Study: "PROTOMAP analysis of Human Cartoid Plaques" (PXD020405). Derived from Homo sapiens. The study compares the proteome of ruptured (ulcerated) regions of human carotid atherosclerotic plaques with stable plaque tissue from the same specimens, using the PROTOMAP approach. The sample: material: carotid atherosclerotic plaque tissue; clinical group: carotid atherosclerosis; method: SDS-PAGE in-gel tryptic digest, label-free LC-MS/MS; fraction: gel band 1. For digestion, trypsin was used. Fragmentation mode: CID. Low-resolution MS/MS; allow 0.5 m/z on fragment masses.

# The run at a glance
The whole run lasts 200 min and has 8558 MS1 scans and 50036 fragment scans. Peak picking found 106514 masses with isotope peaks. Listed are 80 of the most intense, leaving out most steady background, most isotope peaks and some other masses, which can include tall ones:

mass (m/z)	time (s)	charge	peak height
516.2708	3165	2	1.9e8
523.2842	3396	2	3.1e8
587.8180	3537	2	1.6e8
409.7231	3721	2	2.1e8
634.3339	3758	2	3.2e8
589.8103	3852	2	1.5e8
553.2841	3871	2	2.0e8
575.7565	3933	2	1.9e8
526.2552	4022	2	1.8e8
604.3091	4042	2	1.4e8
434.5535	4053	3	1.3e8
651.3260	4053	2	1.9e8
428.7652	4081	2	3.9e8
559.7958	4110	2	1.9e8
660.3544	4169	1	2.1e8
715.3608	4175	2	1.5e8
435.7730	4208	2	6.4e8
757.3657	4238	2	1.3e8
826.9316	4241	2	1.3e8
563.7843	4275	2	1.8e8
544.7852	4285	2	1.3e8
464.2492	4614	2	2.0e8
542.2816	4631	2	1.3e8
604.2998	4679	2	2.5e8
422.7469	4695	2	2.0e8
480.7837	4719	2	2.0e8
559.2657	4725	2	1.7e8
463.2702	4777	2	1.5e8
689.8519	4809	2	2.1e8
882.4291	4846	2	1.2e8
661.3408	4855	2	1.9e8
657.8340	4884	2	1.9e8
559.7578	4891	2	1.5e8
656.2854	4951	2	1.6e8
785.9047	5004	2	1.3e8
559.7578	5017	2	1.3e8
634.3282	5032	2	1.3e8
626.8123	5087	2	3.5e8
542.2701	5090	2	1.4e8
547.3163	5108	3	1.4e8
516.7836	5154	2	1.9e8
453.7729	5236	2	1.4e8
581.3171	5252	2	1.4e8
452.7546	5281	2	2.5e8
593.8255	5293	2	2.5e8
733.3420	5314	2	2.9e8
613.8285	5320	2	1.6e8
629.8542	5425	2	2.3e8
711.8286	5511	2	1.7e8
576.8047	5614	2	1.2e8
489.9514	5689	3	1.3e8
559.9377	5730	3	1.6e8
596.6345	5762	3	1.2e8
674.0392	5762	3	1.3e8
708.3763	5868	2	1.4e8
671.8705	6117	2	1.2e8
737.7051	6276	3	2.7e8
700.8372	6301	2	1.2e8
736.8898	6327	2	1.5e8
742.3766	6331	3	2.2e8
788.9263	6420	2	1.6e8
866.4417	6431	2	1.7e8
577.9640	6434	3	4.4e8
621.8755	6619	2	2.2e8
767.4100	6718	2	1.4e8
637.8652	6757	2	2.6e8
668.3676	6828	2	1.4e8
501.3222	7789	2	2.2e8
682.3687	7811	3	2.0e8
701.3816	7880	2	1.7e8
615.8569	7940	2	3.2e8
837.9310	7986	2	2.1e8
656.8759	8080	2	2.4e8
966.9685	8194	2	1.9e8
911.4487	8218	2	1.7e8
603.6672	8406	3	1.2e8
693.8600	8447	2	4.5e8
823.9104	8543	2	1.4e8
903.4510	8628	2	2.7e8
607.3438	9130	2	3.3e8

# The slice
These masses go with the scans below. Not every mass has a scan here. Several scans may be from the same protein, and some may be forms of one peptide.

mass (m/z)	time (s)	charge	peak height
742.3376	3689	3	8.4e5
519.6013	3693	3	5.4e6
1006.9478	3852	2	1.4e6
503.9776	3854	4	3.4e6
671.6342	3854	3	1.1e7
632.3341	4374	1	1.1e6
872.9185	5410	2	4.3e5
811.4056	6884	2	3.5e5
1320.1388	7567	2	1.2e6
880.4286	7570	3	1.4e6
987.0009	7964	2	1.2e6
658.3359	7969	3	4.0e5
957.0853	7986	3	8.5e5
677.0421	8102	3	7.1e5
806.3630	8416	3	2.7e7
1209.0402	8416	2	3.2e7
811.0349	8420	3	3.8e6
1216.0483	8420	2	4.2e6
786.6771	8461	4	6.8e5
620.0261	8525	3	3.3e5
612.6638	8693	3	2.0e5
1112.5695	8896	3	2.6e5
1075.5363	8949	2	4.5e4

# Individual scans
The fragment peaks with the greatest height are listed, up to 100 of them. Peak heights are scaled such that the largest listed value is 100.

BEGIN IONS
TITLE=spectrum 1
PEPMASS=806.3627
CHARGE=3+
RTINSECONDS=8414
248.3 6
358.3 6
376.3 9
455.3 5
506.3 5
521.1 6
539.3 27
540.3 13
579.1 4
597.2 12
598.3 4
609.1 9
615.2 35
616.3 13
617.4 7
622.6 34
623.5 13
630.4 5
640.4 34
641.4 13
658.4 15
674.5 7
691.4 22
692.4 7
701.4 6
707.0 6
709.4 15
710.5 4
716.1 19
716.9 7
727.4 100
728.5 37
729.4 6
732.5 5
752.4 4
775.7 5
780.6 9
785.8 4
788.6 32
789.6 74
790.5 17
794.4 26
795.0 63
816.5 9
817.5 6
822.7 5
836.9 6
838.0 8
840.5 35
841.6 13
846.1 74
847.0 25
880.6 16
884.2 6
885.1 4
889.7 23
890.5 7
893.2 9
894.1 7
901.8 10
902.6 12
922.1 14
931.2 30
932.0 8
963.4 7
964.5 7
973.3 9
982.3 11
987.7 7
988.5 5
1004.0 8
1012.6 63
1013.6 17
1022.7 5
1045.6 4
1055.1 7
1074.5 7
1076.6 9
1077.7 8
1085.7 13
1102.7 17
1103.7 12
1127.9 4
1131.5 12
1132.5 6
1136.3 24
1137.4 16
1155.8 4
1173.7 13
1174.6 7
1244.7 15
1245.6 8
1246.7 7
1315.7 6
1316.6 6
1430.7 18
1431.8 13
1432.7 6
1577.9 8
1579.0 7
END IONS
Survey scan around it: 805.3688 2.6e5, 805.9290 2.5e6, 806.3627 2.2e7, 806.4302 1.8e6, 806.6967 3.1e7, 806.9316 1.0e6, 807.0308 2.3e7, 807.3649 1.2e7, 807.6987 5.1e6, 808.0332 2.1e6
Candidate: FGSYC(cam)PTTC(cam)GIADFLSTYQTK (0.99)
From: Fibrinogen gamma chain (FGG, P02679)
Assigned peaks:
- 248.3: y2
- 358.3: y3-H2O
- 376.3: y3
- 455.3: b4
- 539.3: y4
- 540.3: y4 isotope
- 597.2: b5-H2O
- 598.3: b5-H2O isotope
- 615.2: b5
- 616.3: b5 isotope
- 622.6: b11^2
- 640.4: y5
- 641.4: y5 isotope
- 658.4: b12^2
- 709.4: y6-H2O
- 710.5: y6-H2O isotope
- 716.1: b13^2
- 727.4: y6
- 728.5: y6 isotope
- 752.4: y13^2
- 780.6: b14-H2O^2
- 789.6: b14^2
- 794.4: y14-NH3^2 or y14-H2O^2
- 836.9: b15-H2O^2
- 840.5: y7
- 841.6: y7 isotope
- 846.1: b15^2
- 880.6: b16-H2O^2
- 889.7: b16^2
- 893.2: y16-H2O^2
- 901.8: y16^2
- 931.2: b17-H2O^2
- 982.3: y17^2
- 987.7: y8
- 988.5: y8 isotope
- 1012.6: b18-H2O^2
- 1074.5: b9
- 1076.6: b19-H2O^2
- 1085.7: b19^2
- 1102.7: y9
- 1103.7: y9 isotope
- 1131.5: b10
- 1132.5: b10 isotope
- 1136.3: b20^2
- 1173.7: y10
- 1174.6: y10 isotope
- 1244.7: b11
- 1245.6: b11 isotope
- 1315.7: b12
- 1316.6: b12 isotope
- 1430.7: b13
- 1431.8: b13 isotope

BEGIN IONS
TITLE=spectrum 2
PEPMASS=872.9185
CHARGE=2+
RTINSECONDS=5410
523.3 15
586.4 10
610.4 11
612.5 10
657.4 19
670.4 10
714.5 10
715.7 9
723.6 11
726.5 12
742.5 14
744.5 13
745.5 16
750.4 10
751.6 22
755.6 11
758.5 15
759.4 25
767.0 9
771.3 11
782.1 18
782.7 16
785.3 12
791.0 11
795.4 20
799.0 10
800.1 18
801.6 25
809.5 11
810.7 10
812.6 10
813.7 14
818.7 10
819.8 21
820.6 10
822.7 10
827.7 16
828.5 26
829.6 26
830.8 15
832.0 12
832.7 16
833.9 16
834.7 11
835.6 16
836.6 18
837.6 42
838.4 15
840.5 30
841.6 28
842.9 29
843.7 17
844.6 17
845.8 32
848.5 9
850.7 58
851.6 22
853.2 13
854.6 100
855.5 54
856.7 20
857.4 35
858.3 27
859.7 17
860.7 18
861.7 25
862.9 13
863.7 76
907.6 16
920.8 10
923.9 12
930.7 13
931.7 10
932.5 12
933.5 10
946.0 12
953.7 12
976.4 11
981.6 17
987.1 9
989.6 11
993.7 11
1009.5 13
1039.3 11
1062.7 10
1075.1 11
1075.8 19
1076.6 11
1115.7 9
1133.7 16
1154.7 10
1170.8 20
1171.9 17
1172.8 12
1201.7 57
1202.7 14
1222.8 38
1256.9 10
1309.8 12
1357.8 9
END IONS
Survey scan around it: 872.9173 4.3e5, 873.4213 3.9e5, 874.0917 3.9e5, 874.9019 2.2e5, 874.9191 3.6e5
Candidate: VLSIAQAHSPAFSC(cam)EQ (0.98)
From: Monocyte differentiation antigen CD14 (CD14, P08571)
Assigned peaks:
- 523.3: y4
- 612.5: b6
- 670.4: y5
- 863.7: precursor-H2O^2
- 907.6: b9
- 1222.8: b12
- 1309.8: b13

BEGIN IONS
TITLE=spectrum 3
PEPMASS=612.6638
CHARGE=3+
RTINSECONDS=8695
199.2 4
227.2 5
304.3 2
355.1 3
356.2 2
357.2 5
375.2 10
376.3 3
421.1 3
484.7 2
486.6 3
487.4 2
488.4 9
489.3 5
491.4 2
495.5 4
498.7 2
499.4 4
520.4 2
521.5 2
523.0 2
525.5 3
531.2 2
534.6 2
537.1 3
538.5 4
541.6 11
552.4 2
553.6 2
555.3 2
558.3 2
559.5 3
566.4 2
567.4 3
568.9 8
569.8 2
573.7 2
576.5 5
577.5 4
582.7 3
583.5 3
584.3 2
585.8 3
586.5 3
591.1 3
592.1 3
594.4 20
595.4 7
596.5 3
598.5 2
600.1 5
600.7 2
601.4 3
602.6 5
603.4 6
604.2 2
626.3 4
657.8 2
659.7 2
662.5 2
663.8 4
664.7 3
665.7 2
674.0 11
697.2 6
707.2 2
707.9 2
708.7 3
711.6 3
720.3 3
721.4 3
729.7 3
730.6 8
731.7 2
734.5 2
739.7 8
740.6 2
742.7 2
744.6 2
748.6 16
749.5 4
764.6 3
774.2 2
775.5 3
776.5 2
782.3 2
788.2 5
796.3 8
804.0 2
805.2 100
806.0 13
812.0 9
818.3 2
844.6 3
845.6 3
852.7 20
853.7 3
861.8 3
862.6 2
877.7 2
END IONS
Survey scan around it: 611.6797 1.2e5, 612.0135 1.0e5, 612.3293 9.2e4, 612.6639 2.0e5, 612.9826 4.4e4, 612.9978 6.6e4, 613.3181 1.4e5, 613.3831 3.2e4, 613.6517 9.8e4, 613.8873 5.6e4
Candidate: LIQEQHPEEELIKTK via the M+1 peak (0.55); LIQ(deam)EQHPEEELIKTK (0.20); LIQEQ(deam)HPEEELIKTK (0.05)
From: Spectrin alpha chain, non-erythrocytic 1 (SPTAN1, Q13813), if the peptide is right
Assigned peaks for the leading candidate:
- 227.2: b2
- 375.2: b6^2
- 488.4: b8^2
- 594.4: b5-H2O
- 595.4: b5-H2O isotope
- 674.0: b11^2
- 730.6: b12^2
- 805.2: y13^2
- 852.7: y14-H2O^2

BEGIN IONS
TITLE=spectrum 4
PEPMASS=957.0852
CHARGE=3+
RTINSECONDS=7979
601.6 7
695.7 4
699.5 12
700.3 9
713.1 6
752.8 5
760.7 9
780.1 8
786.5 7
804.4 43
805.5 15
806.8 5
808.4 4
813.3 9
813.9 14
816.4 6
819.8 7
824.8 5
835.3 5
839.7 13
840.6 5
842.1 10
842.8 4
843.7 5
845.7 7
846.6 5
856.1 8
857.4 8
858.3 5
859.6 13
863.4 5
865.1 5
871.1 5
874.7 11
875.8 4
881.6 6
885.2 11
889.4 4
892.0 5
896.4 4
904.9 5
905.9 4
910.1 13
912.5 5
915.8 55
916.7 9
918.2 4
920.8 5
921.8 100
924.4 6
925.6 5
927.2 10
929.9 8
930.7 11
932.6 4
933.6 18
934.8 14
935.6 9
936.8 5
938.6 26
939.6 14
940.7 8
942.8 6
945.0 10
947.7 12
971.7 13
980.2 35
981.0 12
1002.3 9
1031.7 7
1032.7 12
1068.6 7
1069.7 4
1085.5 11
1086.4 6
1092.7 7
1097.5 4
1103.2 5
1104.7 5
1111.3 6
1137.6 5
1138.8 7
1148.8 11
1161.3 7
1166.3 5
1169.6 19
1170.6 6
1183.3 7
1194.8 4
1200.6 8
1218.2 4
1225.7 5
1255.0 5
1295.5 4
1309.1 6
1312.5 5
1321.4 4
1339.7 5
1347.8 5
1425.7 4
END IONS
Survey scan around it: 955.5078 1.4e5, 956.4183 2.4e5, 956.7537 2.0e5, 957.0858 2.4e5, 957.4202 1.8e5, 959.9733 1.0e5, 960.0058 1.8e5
Candidate: none found

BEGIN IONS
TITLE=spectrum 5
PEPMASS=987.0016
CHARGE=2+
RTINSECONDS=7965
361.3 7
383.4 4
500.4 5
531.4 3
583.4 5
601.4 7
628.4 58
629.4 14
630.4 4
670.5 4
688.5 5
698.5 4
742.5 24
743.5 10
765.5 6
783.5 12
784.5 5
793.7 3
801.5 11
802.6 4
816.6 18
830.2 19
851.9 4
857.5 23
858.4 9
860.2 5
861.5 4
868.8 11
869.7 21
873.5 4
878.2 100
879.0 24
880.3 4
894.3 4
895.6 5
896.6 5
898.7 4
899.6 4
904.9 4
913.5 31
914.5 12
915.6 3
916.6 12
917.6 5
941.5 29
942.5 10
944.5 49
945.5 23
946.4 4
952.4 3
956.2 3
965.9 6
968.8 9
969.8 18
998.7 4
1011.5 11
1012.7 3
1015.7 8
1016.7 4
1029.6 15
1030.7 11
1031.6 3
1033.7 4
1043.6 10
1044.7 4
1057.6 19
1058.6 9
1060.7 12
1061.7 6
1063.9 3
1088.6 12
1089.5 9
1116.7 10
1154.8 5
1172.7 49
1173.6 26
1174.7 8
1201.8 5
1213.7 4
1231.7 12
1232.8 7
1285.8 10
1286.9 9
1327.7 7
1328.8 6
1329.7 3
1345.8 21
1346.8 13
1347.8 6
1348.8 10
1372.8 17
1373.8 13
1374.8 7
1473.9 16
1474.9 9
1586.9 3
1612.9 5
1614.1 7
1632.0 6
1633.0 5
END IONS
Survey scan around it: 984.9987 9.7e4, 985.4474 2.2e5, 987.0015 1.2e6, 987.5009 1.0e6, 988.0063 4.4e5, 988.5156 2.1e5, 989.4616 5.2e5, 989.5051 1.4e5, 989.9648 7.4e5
Candidate: AFPALTSLDLSDNPGLGER (0.99)
From: Monocyte differentiation antigen CD14 (CD14, P08571)
Assigned peaks:
- 361.3: y3
- 500.4: b5
- 531.4: y5
- 583.4: b6-H2O
- 601.4: b6
- 628.4: y6
- 629.4: y6 isotope
- 670.5: b7-H2O
- 688.5: b7
- 742.5: y7
- 743.5: y7 isotope
- 783.5: b8-H2O
- 801.5: b8
- 802.6: b8 isotope
- 857.5: y8
- 858.4: y8 isotope
- 878.2: y17^2
- 898.7: b9-H2O
- 916.6: b9
- 917.6: b9 isotope
- 944.5: y9
- 945.5: y9 isotope
- 1029.6: b10
- 1030.7: b10 isotope
- 1057.6: y10
- 1058.6: y10 isotope
- 1116.7: b11
- 1172.7: y11
- 1173.6: y11 isotope
- 1213.7: b12-H2O
- 1231.7: b12
- 1232.8: b12 isotope
- 1285.8: y12
- 1286.9: y12 isotope
- 1327.7: b13-H2O
- 1345.8: b13
- 1346.8: b13 isotope
- 1372.8: y13
- 1373.8: y13 isotope
- 1473.9: y14
- 1474.9: y14 isotope
- 1586.9: y15
- 1612.9: b16

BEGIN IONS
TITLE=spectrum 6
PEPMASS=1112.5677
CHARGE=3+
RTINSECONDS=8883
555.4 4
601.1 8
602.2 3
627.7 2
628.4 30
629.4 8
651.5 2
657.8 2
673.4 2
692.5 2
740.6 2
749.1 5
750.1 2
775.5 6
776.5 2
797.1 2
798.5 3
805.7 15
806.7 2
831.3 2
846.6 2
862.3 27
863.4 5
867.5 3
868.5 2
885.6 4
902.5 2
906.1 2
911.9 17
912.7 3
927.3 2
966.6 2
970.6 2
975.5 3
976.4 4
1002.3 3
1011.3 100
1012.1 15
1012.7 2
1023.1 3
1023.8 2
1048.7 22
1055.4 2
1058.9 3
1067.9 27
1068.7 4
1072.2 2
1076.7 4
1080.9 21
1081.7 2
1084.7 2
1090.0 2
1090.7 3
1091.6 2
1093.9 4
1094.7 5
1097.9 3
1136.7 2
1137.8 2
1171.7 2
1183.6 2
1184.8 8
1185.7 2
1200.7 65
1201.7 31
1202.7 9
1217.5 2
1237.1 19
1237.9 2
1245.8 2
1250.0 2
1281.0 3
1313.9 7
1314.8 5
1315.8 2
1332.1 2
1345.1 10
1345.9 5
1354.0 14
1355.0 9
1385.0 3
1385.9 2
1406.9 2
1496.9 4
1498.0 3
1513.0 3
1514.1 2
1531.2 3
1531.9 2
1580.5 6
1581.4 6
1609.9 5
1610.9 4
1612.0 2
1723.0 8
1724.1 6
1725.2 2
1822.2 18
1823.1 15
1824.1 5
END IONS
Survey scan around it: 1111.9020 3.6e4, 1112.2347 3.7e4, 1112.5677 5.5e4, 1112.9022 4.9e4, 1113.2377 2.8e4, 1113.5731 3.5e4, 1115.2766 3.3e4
Candidate: none found

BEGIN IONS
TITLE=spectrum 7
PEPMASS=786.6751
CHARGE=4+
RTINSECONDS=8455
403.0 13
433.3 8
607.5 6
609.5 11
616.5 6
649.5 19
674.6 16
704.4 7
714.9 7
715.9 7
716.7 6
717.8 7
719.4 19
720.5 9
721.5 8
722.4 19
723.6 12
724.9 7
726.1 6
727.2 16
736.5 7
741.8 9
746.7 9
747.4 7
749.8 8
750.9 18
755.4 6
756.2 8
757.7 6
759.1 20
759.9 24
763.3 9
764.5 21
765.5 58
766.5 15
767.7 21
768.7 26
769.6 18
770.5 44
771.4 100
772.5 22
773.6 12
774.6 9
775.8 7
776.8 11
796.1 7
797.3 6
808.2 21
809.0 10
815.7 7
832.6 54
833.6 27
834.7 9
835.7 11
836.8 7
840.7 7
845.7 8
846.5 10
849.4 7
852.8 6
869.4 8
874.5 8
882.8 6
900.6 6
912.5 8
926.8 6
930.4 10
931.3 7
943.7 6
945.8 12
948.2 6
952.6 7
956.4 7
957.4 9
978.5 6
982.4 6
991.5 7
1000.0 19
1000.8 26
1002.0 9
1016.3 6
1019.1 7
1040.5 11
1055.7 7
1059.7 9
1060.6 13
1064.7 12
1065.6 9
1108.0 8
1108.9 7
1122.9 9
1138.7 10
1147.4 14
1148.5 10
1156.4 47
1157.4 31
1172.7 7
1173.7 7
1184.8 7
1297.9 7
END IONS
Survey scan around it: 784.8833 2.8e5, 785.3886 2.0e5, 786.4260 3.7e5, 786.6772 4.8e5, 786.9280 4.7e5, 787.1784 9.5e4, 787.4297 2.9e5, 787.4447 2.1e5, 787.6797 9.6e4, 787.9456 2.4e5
Candidate: AGLLHNILPSQSTDLHHSVGTELLSLVYK via the M+1 peak (0.55); AGLLHNILPSQ(deam)STDLHHSVGTELLSLVYK (0.25)
From: DNA-dependent protein kinase catalytic subunit (PRKDC, P78527)
Assigned peaks for the leading candidate:
- 609.5: y5
- 674.6: b19^3
- 719.4: b7
- 720.5: b7 isotope
- 722.4: y6
- 770.5: b22^3
- 771.4: y21^3
- 832.6: b8
- 833.6: b8 isotope
- 835.7: y7
- 836.8: y7 isotope
- 930.4: y25^3
- 1002.0: b19-H2O^2
- 1156.4: y21^2

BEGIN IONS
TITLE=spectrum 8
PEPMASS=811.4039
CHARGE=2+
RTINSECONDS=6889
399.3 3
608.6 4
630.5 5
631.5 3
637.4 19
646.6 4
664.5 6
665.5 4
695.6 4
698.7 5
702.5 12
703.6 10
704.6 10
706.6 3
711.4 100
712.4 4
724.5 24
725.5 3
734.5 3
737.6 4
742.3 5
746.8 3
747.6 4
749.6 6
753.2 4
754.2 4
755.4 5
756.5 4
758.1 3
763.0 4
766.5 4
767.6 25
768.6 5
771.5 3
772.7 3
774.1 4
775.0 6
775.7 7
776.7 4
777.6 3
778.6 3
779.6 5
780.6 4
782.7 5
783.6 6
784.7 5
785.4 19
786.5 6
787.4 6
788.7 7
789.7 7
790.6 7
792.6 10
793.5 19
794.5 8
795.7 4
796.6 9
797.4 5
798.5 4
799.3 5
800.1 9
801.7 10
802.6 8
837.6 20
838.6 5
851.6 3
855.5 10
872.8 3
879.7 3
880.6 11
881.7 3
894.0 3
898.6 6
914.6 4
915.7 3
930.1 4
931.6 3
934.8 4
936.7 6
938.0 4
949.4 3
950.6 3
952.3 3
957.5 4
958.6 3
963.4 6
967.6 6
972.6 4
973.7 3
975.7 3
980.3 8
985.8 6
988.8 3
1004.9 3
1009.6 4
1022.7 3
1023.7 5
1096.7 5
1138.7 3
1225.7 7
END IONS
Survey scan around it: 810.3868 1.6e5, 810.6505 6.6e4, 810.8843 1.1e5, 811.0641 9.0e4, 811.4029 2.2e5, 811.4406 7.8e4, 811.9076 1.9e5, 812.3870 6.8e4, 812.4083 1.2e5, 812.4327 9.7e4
Candidate: SLPVSDSVLSGFEQ(deam)R (0.95)
From: Complement component C8 gamma chain (C8G, P07360)
Assigned peaks:
- 637.4: y5
- 702.5: y13-H2O^2
- 711.4: y13^2
- 724.5: y6
- 725.5: y6 isotope
- 767.6: b8-H2O
- 768.6: b8-H2O isotope
- 785.4: b8
- 786.5: b8 isotope
- 837.6: y7
- 838.6: y7 isotope
- 880.6: b9-H2O
- 881.7: b9-H2O isotope
- 898.6: b9
- 967.6: b10-H2O
- 985.8: b10
- 1023.7: y9
- 1138.7: y10
- 1225.7: y11

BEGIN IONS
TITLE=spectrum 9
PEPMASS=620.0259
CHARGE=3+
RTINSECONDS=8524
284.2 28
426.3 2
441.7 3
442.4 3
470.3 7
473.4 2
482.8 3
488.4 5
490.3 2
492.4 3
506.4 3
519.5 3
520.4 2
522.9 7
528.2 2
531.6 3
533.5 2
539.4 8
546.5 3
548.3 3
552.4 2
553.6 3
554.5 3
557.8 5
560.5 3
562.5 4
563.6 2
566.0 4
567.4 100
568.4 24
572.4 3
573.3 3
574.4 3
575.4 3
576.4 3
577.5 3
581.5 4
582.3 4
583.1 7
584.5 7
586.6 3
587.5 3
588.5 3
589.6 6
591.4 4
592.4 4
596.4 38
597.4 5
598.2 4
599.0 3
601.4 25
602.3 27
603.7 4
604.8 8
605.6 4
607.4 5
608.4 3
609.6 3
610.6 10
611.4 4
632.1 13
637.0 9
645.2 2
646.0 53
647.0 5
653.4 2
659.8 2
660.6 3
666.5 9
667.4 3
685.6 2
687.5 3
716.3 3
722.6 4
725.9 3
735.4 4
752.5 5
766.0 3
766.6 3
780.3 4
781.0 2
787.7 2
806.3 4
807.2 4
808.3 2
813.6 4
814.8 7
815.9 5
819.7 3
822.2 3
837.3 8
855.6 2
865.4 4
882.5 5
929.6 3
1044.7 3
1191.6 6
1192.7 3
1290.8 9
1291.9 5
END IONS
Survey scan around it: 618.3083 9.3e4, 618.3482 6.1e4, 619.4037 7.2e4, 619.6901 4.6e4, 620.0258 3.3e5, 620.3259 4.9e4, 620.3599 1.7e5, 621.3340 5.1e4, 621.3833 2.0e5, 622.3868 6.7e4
Candidate: VQLLLSRRPESVSFAR (0.30)
From: m7GpppN-mRNA hydrolase NUDT17 (NUDT17, P0C025), if the peptide is right
Assigned peaks:
- 284.2: b5^2
- 567.4: b5
- 568.4: b5 isotope
- 596.4: b10^2
- 646.0: y11^2
- 666.5: y6
- 667.4: y6 isotope

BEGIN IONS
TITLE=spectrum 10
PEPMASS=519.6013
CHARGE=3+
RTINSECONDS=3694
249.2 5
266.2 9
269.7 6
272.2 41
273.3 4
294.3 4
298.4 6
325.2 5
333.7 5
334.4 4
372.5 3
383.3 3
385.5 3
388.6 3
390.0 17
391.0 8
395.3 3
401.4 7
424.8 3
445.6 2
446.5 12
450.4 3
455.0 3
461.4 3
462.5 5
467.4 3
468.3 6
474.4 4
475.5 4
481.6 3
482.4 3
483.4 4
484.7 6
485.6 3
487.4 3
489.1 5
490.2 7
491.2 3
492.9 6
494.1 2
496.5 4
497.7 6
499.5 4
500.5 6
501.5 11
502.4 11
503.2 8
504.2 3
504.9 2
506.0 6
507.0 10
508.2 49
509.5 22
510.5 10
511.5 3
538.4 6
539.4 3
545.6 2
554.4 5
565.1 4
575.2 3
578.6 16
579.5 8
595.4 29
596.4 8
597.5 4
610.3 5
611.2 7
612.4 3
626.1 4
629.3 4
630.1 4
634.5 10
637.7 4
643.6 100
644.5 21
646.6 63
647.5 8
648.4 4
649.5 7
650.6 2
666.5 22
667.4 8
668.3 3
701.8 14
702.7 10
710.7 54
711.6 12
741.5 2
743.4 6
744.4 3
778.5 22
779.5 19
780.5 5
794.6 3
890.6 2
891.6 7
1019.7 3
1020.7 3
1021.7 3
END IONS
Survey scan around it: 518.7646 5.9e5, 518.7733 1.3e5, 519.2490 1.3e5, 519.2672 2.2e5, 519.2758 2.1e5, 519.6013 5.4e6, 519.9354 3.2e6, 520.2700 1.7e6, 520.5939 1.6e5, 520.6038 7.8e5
Candidate: HQALQAEIAGHEPR (0.99)
From: Spectrin alpha chain, non-erythrocytic 1 (SPTAN1, Q13813)
Assigned peaks:
- 266.2: b2
- 272.2: y2
- 383.3: y3-H2O
- 390.0: b7^2 or y7^2
- 401.4: y3
- 446.5: b8^2
- 501.5: b10-H2O^2
- 538.4: y4
- 539.4: y4 isotope
- 595.4: y5
- 596.4: y5 isotope
- 634.5: b12-H2O^2
- 643.6: b12^2
- 646.6: y12^2
- 649.5: b6
- 650.6: b6 isotope
- 666.5: y6
- 667.4: y6 isotope
- 710.7: y13^2
- 778.5: b7
- 891.6: b8
- 1019.7: b10

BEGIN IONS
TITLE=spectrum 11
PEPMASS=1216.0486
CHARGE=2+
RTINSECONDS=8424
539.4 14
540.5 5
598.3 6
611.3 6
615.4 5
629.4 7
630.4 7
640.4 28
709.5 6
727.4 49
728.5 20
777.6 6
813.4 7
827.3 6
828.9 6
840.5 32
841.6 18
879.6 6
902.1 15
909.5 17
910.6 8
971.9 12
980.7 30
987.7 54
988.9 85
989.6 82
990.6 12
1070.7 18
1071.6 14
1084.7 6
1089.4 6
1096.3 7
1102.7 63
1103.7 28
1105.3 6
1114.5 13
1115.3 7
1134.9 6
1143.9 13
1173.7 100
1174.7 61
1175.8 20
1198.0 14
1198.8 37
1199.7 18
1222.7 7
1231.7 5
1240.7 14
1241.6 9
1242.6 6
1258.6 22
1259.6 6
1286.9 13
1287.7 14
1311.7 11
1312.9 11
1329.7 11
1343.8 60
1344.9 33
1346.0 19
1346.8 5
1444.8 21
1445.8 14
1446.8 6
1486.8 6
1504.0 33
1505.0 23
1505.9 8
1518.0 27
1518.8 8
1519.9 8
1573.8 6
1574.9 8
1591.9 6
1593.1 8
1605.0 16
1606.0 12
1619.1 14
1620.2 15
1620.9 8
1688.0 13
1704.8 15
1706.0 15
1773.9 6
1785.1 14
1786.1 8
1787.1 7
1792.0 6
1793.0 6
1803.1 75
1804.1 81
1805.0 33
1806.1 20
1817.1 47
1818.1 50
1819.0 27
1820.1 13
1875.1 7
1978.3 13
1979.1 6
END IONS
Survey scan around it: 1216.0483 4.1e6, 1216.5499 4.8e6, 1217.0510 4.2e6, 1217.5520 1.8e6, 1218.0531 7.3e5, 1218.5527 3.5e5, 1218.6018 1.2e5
Relative to scan 1, the neutral mass is about 14.02 Da heavier. The peaks in common include that scan's y4, y5, y6, y7, y8, y9, y10 and y16^2. Shifted by that mass, divided by the ion's charge: scan 1's b5 to 629.4, b11 to 1258.6, b12 to 1329.7, b13 to 1444.8, y17^2 to 988.9.
Candidate: FGSYC(pam)PTTC(cam)GIADFLSTYQTK (0.90)
From: Fibrinogen gamma chain (FGG, P02679)
Assigned peaks:
- 539.4: y4
- 540.5: y4 isotope
- 611.3: b5-H2O
- 629.4: b5
- 640.4: y5
- 709.5: y6-H2O
- 727.4: y6
- 728.5: y6 isotope
- 827.3: b7
- 840.5: y7
- 841.6: y7 isotope
- 902.1: y16^2
- 987.7: y8
- 988.9: y17^2
- 1070.7: b9-H2O or y18^2
- 1084.7: y9-H2O
- 1102.7: y9
- 1103.7: y9 isotope
- 1114.5: y19^2
- 1173.7: y10
- 1174.7: y10 isotope
- 1240.7: b11-H2O
- 1241.6: b11-H2O isotope
- 1258.6: b11
- 1259.6: b11 isotope
- 1286.9: y11
- 1311.7: b12-H2O
- 1329.7: b12
- 1343.8: y12
- 1344.9: y12 isotope
- 1444.8: b13
- 1445.8: b13 isotope
- 1486.8: y13-NH3
- 1504.0: y13
- 1505.0: y13 isotope
- 1573.8: b14-H2O
- 1591.9: b14
- 1605.0: y14
- 1606.0: y14 isotope
- 1688.0: y15-H2O
- 1704.8: b15
- 1773.9: b16-H2O
- 1785.1: y16-H2O
- 1786.1: y16-H2O isotope
- 1792.0: b16
- 1793.0: b16 isotope
- 1803.1: y16
- 1804.1: y16 isotope
- 1875.1: b17-H2O

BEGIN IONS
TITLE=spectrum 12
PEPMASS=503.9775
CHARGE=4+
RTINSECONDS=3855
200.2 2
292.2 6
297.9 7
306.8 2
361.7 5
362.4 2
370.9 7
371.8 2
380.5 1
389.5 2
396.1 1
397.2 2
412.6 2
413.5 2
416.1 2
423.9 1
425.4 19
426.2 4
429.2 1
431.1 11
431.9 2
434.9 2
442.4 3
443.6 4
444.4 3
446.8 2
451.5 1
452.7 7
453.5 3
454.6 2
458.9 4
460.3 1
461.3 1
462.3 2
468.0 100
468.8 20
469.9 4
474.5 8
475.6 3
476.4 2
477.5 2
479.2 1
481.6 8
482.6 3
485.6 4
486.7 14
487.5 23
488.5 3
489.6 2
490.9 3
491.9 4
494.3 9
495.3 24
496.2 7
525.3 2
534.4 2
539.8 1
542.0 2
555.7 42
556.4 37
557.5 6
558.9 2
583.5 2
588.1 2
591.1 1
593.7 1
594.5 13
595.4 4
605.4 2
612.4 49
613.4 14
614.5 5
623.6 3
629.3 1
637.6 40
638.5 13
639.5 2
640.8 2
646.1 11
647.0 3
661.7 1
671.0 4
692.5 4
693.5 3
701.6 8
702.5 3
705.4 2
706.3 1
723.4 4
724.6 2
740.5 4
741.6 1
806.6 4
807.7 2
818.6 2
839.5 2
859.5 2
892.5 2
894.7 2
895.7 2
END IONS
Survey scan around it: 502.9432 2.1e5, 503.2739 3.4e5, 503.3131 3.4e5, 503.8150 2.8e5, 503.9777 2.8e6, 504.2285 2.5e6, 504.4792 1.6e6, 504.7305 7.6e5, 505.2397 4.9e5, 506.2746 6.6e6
Candidate: C(cam)HAGHLN(deam)GVYYQGGTYSK (0.95)
From: Fibrinogen gamma chain (FGG, P02679)
Assigned peaks:
- 397.2: y3
- 468.0: b12^3
- 555.7: b10^2
- 612.4: y6
- 613.4: y6 isotope
- 637.6: b11^2
- 701.6: b12^2
- 740.5: y7
- 741.6: y7 isotope

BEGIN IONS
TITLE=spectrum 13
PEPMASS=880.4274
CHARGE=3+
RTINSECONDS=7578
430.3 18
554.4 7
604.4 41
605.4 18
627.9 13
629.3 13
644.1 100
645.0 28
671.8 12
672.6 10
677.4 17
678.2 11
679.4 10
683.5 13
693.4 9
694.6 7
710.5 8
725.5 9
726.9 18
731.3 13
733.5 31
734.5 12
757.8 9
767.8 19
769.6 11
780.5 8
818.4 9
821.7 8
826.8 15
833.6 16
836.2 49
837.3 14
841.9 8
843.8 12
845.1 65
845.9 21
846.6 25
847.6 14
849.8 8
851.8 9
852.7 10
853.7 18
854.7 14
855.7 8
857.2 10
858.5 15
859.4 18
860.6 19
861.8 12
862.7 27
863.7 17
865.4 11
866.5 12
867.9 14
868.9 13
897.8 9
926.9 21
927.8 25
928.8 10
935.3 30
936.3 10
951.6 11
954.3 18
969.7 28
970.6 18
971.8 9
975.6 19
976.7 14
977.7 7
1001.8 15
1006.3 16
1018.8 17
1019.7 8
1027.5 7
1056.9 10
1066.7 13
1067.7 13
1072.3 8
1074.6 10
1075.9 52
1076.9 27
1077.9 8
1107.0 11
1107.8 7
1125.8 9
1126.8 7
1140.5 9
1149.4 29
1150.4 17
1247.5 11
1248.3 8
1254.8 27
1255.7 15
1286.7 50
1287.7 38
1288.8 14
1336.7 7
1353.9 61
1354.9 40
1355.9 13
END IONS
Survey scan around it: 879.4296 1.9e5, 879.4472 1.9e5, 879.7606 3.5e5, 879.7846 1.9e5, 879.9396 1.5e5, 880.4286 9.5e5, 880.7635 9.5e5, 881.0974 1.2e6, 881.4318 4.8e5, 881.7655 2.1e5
Candidate: LEGDLTGPSVGVEVPDVELEC(pam)PDAK (0.90)
From: Neuroblast differentiation-associated protein AHNAK (AHNAK, Q09666)
Assigned peaks:
- 430.3: y4
- 554.4: b12-H2O^2
- 604.4: y5
- 605.4: y5 isotope
- 627.9: b13^2
- 644.1: y11^2
- 733.5: y6
- 734.5: y6 isotope
- 836.2: y15^2
- 846.6: y7
- 847.6: y7 isotope
- 897.8: b18^2
- 951.6: b10-H2O
- 954.3: b19^2
- 969.7: b10
- 970.6: b10 isotope
- 975.6: y8
- 976.7: y8 isotope
- 1006.3: y19^2
- 1018.8: b20^2
- 1056.9: y20^2
- 1074.6: y9
- 1125.8: b12
- 1126.8: b12 isotope
- 1247.5: b24^2
- 1254.8: b13
- 1255.7: b13 isotope
- 1286.7: y11
- 1287.7: y11 isotope
- 1353.9: b14
- 1354.9: b14 isotope

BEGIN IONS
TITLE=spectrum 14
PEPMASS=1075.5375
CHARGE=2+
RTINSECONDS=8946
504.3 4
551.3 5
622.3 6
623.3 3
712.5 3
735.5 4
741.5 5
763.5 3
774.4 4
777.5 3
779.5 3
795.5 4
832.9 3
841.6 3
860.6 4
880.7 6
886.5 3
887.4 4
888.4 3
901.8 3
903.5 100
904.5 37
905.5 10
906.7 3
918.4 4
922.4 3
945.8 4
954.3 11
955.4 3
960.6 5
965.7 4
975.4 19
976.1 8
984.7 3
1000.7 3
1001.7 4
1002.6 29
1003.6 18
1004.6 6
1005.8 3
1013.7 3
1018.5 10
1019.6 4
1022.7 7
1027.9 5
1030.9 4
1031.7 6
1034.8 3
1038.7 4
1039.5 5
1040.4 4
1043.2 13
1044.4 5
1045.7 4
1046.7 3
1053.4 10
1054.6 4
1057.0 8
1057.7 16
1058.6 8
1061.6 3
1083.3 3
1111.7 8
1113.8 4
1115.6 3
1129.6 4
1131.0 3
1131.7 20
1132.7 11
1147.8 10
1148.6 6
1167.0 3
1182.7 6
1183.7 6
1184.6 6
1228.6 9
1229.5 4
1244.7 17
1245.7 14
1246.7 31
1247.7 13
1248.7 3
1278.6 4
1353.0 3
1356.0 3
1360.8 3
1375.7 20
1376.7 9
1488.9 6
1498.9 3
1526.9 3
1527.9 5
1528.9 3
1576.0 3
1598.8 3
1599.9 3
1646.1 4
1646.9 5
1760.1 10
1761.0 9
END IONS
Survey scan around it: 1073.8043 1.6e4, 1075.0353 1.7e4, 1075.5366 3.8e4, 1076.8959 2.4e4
Candidate: LEM(ox)PSSLMLEVPALADFNR via the M+1 peak (0.95)
From: Dystrophin (DMD, P11532)
Assigned peaks:
- 551.3: y4
- 622.3: y5
- 623.3: y5 isotope
- 735.5: y6
- 774.4: b7
- 886.5: y8-NH3
- 887.4: b8-H2O
- 903.5: y8
- 904.5: y8 isotope
- 905.5: b8
- 906.7: b8 isotope
- 954.3: y17^2
- 1002.6: y9
- 1003.6: y9 isotope
- 1018.5: b9
- 1019.6: b9 isotope
- 1129.6: b10-H2O
- 1131.7: y10
- 1132.7: y10 isotope
- 1147.8: b10
- 1148.6: b10 isotope
- 1228.6: b11-H2O
- 1229.5: b11-H2O isotope
- 1244.7: y11
- 1245.7: y11 isotope
- 1246.7: b11
- 1247.7: b11 isotope
- 1375.7: y12
- 1376.7: y12 isotope
- 1488.9: y13
- 1527.9: b14
- 1528.9: b14 isotope
- 1576.0: y14
- 1598.8: b15
- 1599.9: b15 isotope
- 1760.1: y16
- 1761.0: y16 isotope

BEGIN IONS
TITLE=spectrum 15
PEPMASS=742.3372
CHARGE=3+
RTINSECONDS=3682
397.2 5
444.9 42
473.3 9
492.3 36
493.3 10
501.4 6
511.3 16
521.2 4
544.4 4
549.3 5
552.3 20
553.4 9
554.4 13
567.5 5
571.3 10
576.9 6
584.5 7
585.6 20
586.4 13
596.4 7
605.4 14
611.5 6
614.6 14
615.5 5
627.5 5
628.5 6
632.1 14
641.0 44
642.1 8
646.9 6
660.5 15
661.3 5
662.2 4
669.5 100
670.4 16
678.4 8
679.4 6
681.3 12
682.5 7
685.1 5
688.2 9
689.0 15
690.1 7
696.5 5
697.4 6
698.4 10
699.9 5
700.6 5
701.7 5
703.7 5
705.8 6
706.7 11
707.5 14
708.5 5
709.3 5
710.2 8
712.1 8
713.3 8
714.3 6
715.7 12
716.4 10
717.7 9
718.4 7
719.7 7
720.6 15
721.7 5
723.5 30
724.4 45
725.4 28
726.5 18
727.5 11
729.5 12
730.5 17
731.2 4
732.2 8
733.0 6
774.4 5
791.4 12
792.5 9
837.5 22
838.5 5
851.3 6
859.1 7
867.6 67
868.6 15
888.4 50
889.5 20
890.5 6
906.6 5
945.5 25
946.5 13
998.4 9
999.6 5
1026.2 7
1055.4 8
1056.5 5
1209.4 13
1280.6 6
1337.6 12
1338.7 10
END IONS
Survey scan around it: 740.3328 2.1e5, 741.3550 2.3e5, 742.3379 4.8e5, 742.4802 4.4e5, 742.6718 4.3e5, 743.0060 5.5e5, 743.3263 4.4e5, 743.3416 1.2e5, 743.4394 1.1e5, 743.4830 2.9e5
Candidate: RGPP(ox)GAP(ox)GEM(ox)GPQGPP(ox)GEP(ox)GFR (0.70)
From: Collagen alpha-2(IV) chain (COL4A2, P08572), if the peptide is right
Assigned peaks:
- 444.9: y8^2
- 473.3: y9^2
- 492.3: y4
- 493.3: y4 isotope
- 552.3: b6
- 553.4: b6 isotope
- 614.6: y12^2
- 641.0: b13^2
- 669.5: b14^2
- 678.4: y6
- 688.2: y13^2
- 717.7: b15^2
- 791.4: y7
- 837.5: y16^2
- 851.3: b9
- 867.6: b18^2
- 888.4: y8
- 889.5: y8 isotope
- 945.5: y9
- 946.5: y9 isotope
- 998.4: b10
- 999.6: b10 isotope
- 1280.6: b13
- 1337.6: b14
- 1338.7: b14 isotope

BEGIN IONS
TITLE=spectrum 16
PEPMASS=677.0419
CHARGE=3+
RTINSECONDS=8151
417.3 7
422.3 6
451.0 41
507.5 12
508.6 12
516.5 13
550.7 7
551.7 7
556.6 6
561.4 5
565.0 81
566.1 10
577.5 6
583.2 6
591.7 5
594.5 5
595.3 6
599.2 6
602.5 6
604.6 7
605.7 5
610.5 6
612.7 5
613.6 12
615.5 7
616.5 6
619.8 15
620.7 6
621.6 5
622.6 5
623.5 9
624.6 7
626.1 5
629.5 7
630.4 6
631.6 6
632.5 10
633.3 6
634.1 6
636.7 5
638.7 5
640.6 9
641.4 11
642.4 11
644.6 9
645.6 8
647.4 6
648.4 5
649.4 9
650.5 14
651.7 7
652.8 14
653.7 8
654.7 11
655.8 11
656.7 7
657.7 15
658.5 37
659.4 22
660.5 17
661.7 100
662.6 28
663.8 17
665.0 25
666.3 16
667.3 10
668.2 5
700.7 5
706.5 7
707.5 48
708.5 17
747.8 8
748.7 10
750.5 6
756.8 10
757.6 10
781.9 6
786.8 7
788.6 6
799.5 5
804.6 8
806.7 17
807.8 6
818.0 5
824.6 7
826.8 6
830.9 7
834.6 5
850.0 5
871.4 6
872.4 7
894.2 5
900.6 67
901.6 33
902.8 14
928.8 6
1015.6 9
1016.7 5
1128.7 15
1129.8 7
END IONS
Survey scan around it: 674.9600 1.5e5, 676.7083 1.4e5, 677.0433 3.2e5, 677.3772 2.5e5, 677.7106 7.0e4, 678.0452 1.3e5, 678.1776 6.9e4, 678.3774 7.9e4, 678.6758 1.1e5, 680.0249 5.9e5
Candidate: unidentified

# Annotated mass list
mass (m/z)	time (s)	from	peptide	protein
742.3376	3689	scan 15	RGPP(ox)GAP(ox)GEM(ox)GPQGPP(ox)GEP(ox)GFR (uncertain)	COL4A2, if the peptide is right
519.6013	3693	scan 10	HQALQAEIAGHEPR	SPTAN1
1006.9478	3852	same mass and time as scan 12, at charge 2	C(cam)HAGHLN(deam)GVYYQGGTYSK	FGG
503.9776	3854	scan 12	C(cam)HAGHLN(deam)GVYYQGGTYSK	FGG
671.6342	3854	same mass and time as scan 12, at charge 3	C(cam)HAGHLN(deam)GVYYQGGTYSK	FGG
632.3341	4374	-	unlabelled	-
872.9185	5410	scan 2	VLSIAQAHSPAFSC(cam)EQ	CD14
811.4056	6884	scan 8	SLPVSDSVLSGFEQ(deam)R	C8G
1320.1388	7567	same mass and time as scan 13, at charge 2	LEGDLTGPSVGVEVPDVELEC(pam)PDAK	AHNAK
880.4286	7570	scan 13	LEGDLTGPSVGVEVPDVELEC(pam)PDAK	AHNAK
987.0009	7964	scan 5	AFPALTSLDLSDNPGLGER	CD14
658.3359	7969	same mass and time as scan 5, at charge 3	AFPALTSLDLSDNPGLGER	CD14
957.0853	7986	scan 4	unlabelled	-
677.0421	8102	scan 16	unlabelled	-
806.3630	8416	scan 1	FGSYC(cam)PTTC(cam)GIADFLSTYQTK	FGG
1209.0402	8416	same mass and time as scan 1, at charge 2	FGSYC(cam)PTTC(cam)GIADFLSTYQTK	FGG
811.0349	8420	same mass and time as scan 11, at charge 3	FGSYC(pam)PTTC(cam)GIADFLSTYQTK	FGG
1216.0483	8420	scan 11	FGSYC(pam)PTTC(cam)GIADFLSTYQTK	FGG
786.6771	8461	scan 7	AGLLHNILPSQSTDLHHSVGTELLSLVYK via the M+1 peak (modification uncertain)	PRKDC
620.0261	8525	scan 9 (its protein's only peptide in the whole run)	VQLLLSRRPESVSFAR (only a guess)	NUDT17, if the peptide is right (rests on one peptide)
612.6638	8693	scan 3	LIQEQHPEEELIKTK via the M+1 peak (uncertain)	SPTAN1, if the peptide is right
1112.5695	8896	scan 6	unlabelled	-
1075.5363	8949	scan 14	LEM(ox)PSSLMLEVPALADFNR via the M+1 peak	DMD

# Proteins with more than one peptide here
- Scans 1, 11 and 12: 2 peptides of Fibrinogen gamma chain (FGG, P02679). These scans cover residues 41-61 and 365-382 of its 453 residues.
- Scans 2 and 5: 2 peptides of Monocyte differentiation antigen CD14 (CD14, P08571). These scans cover residues 174-189 and 192-210 of its 375 residues.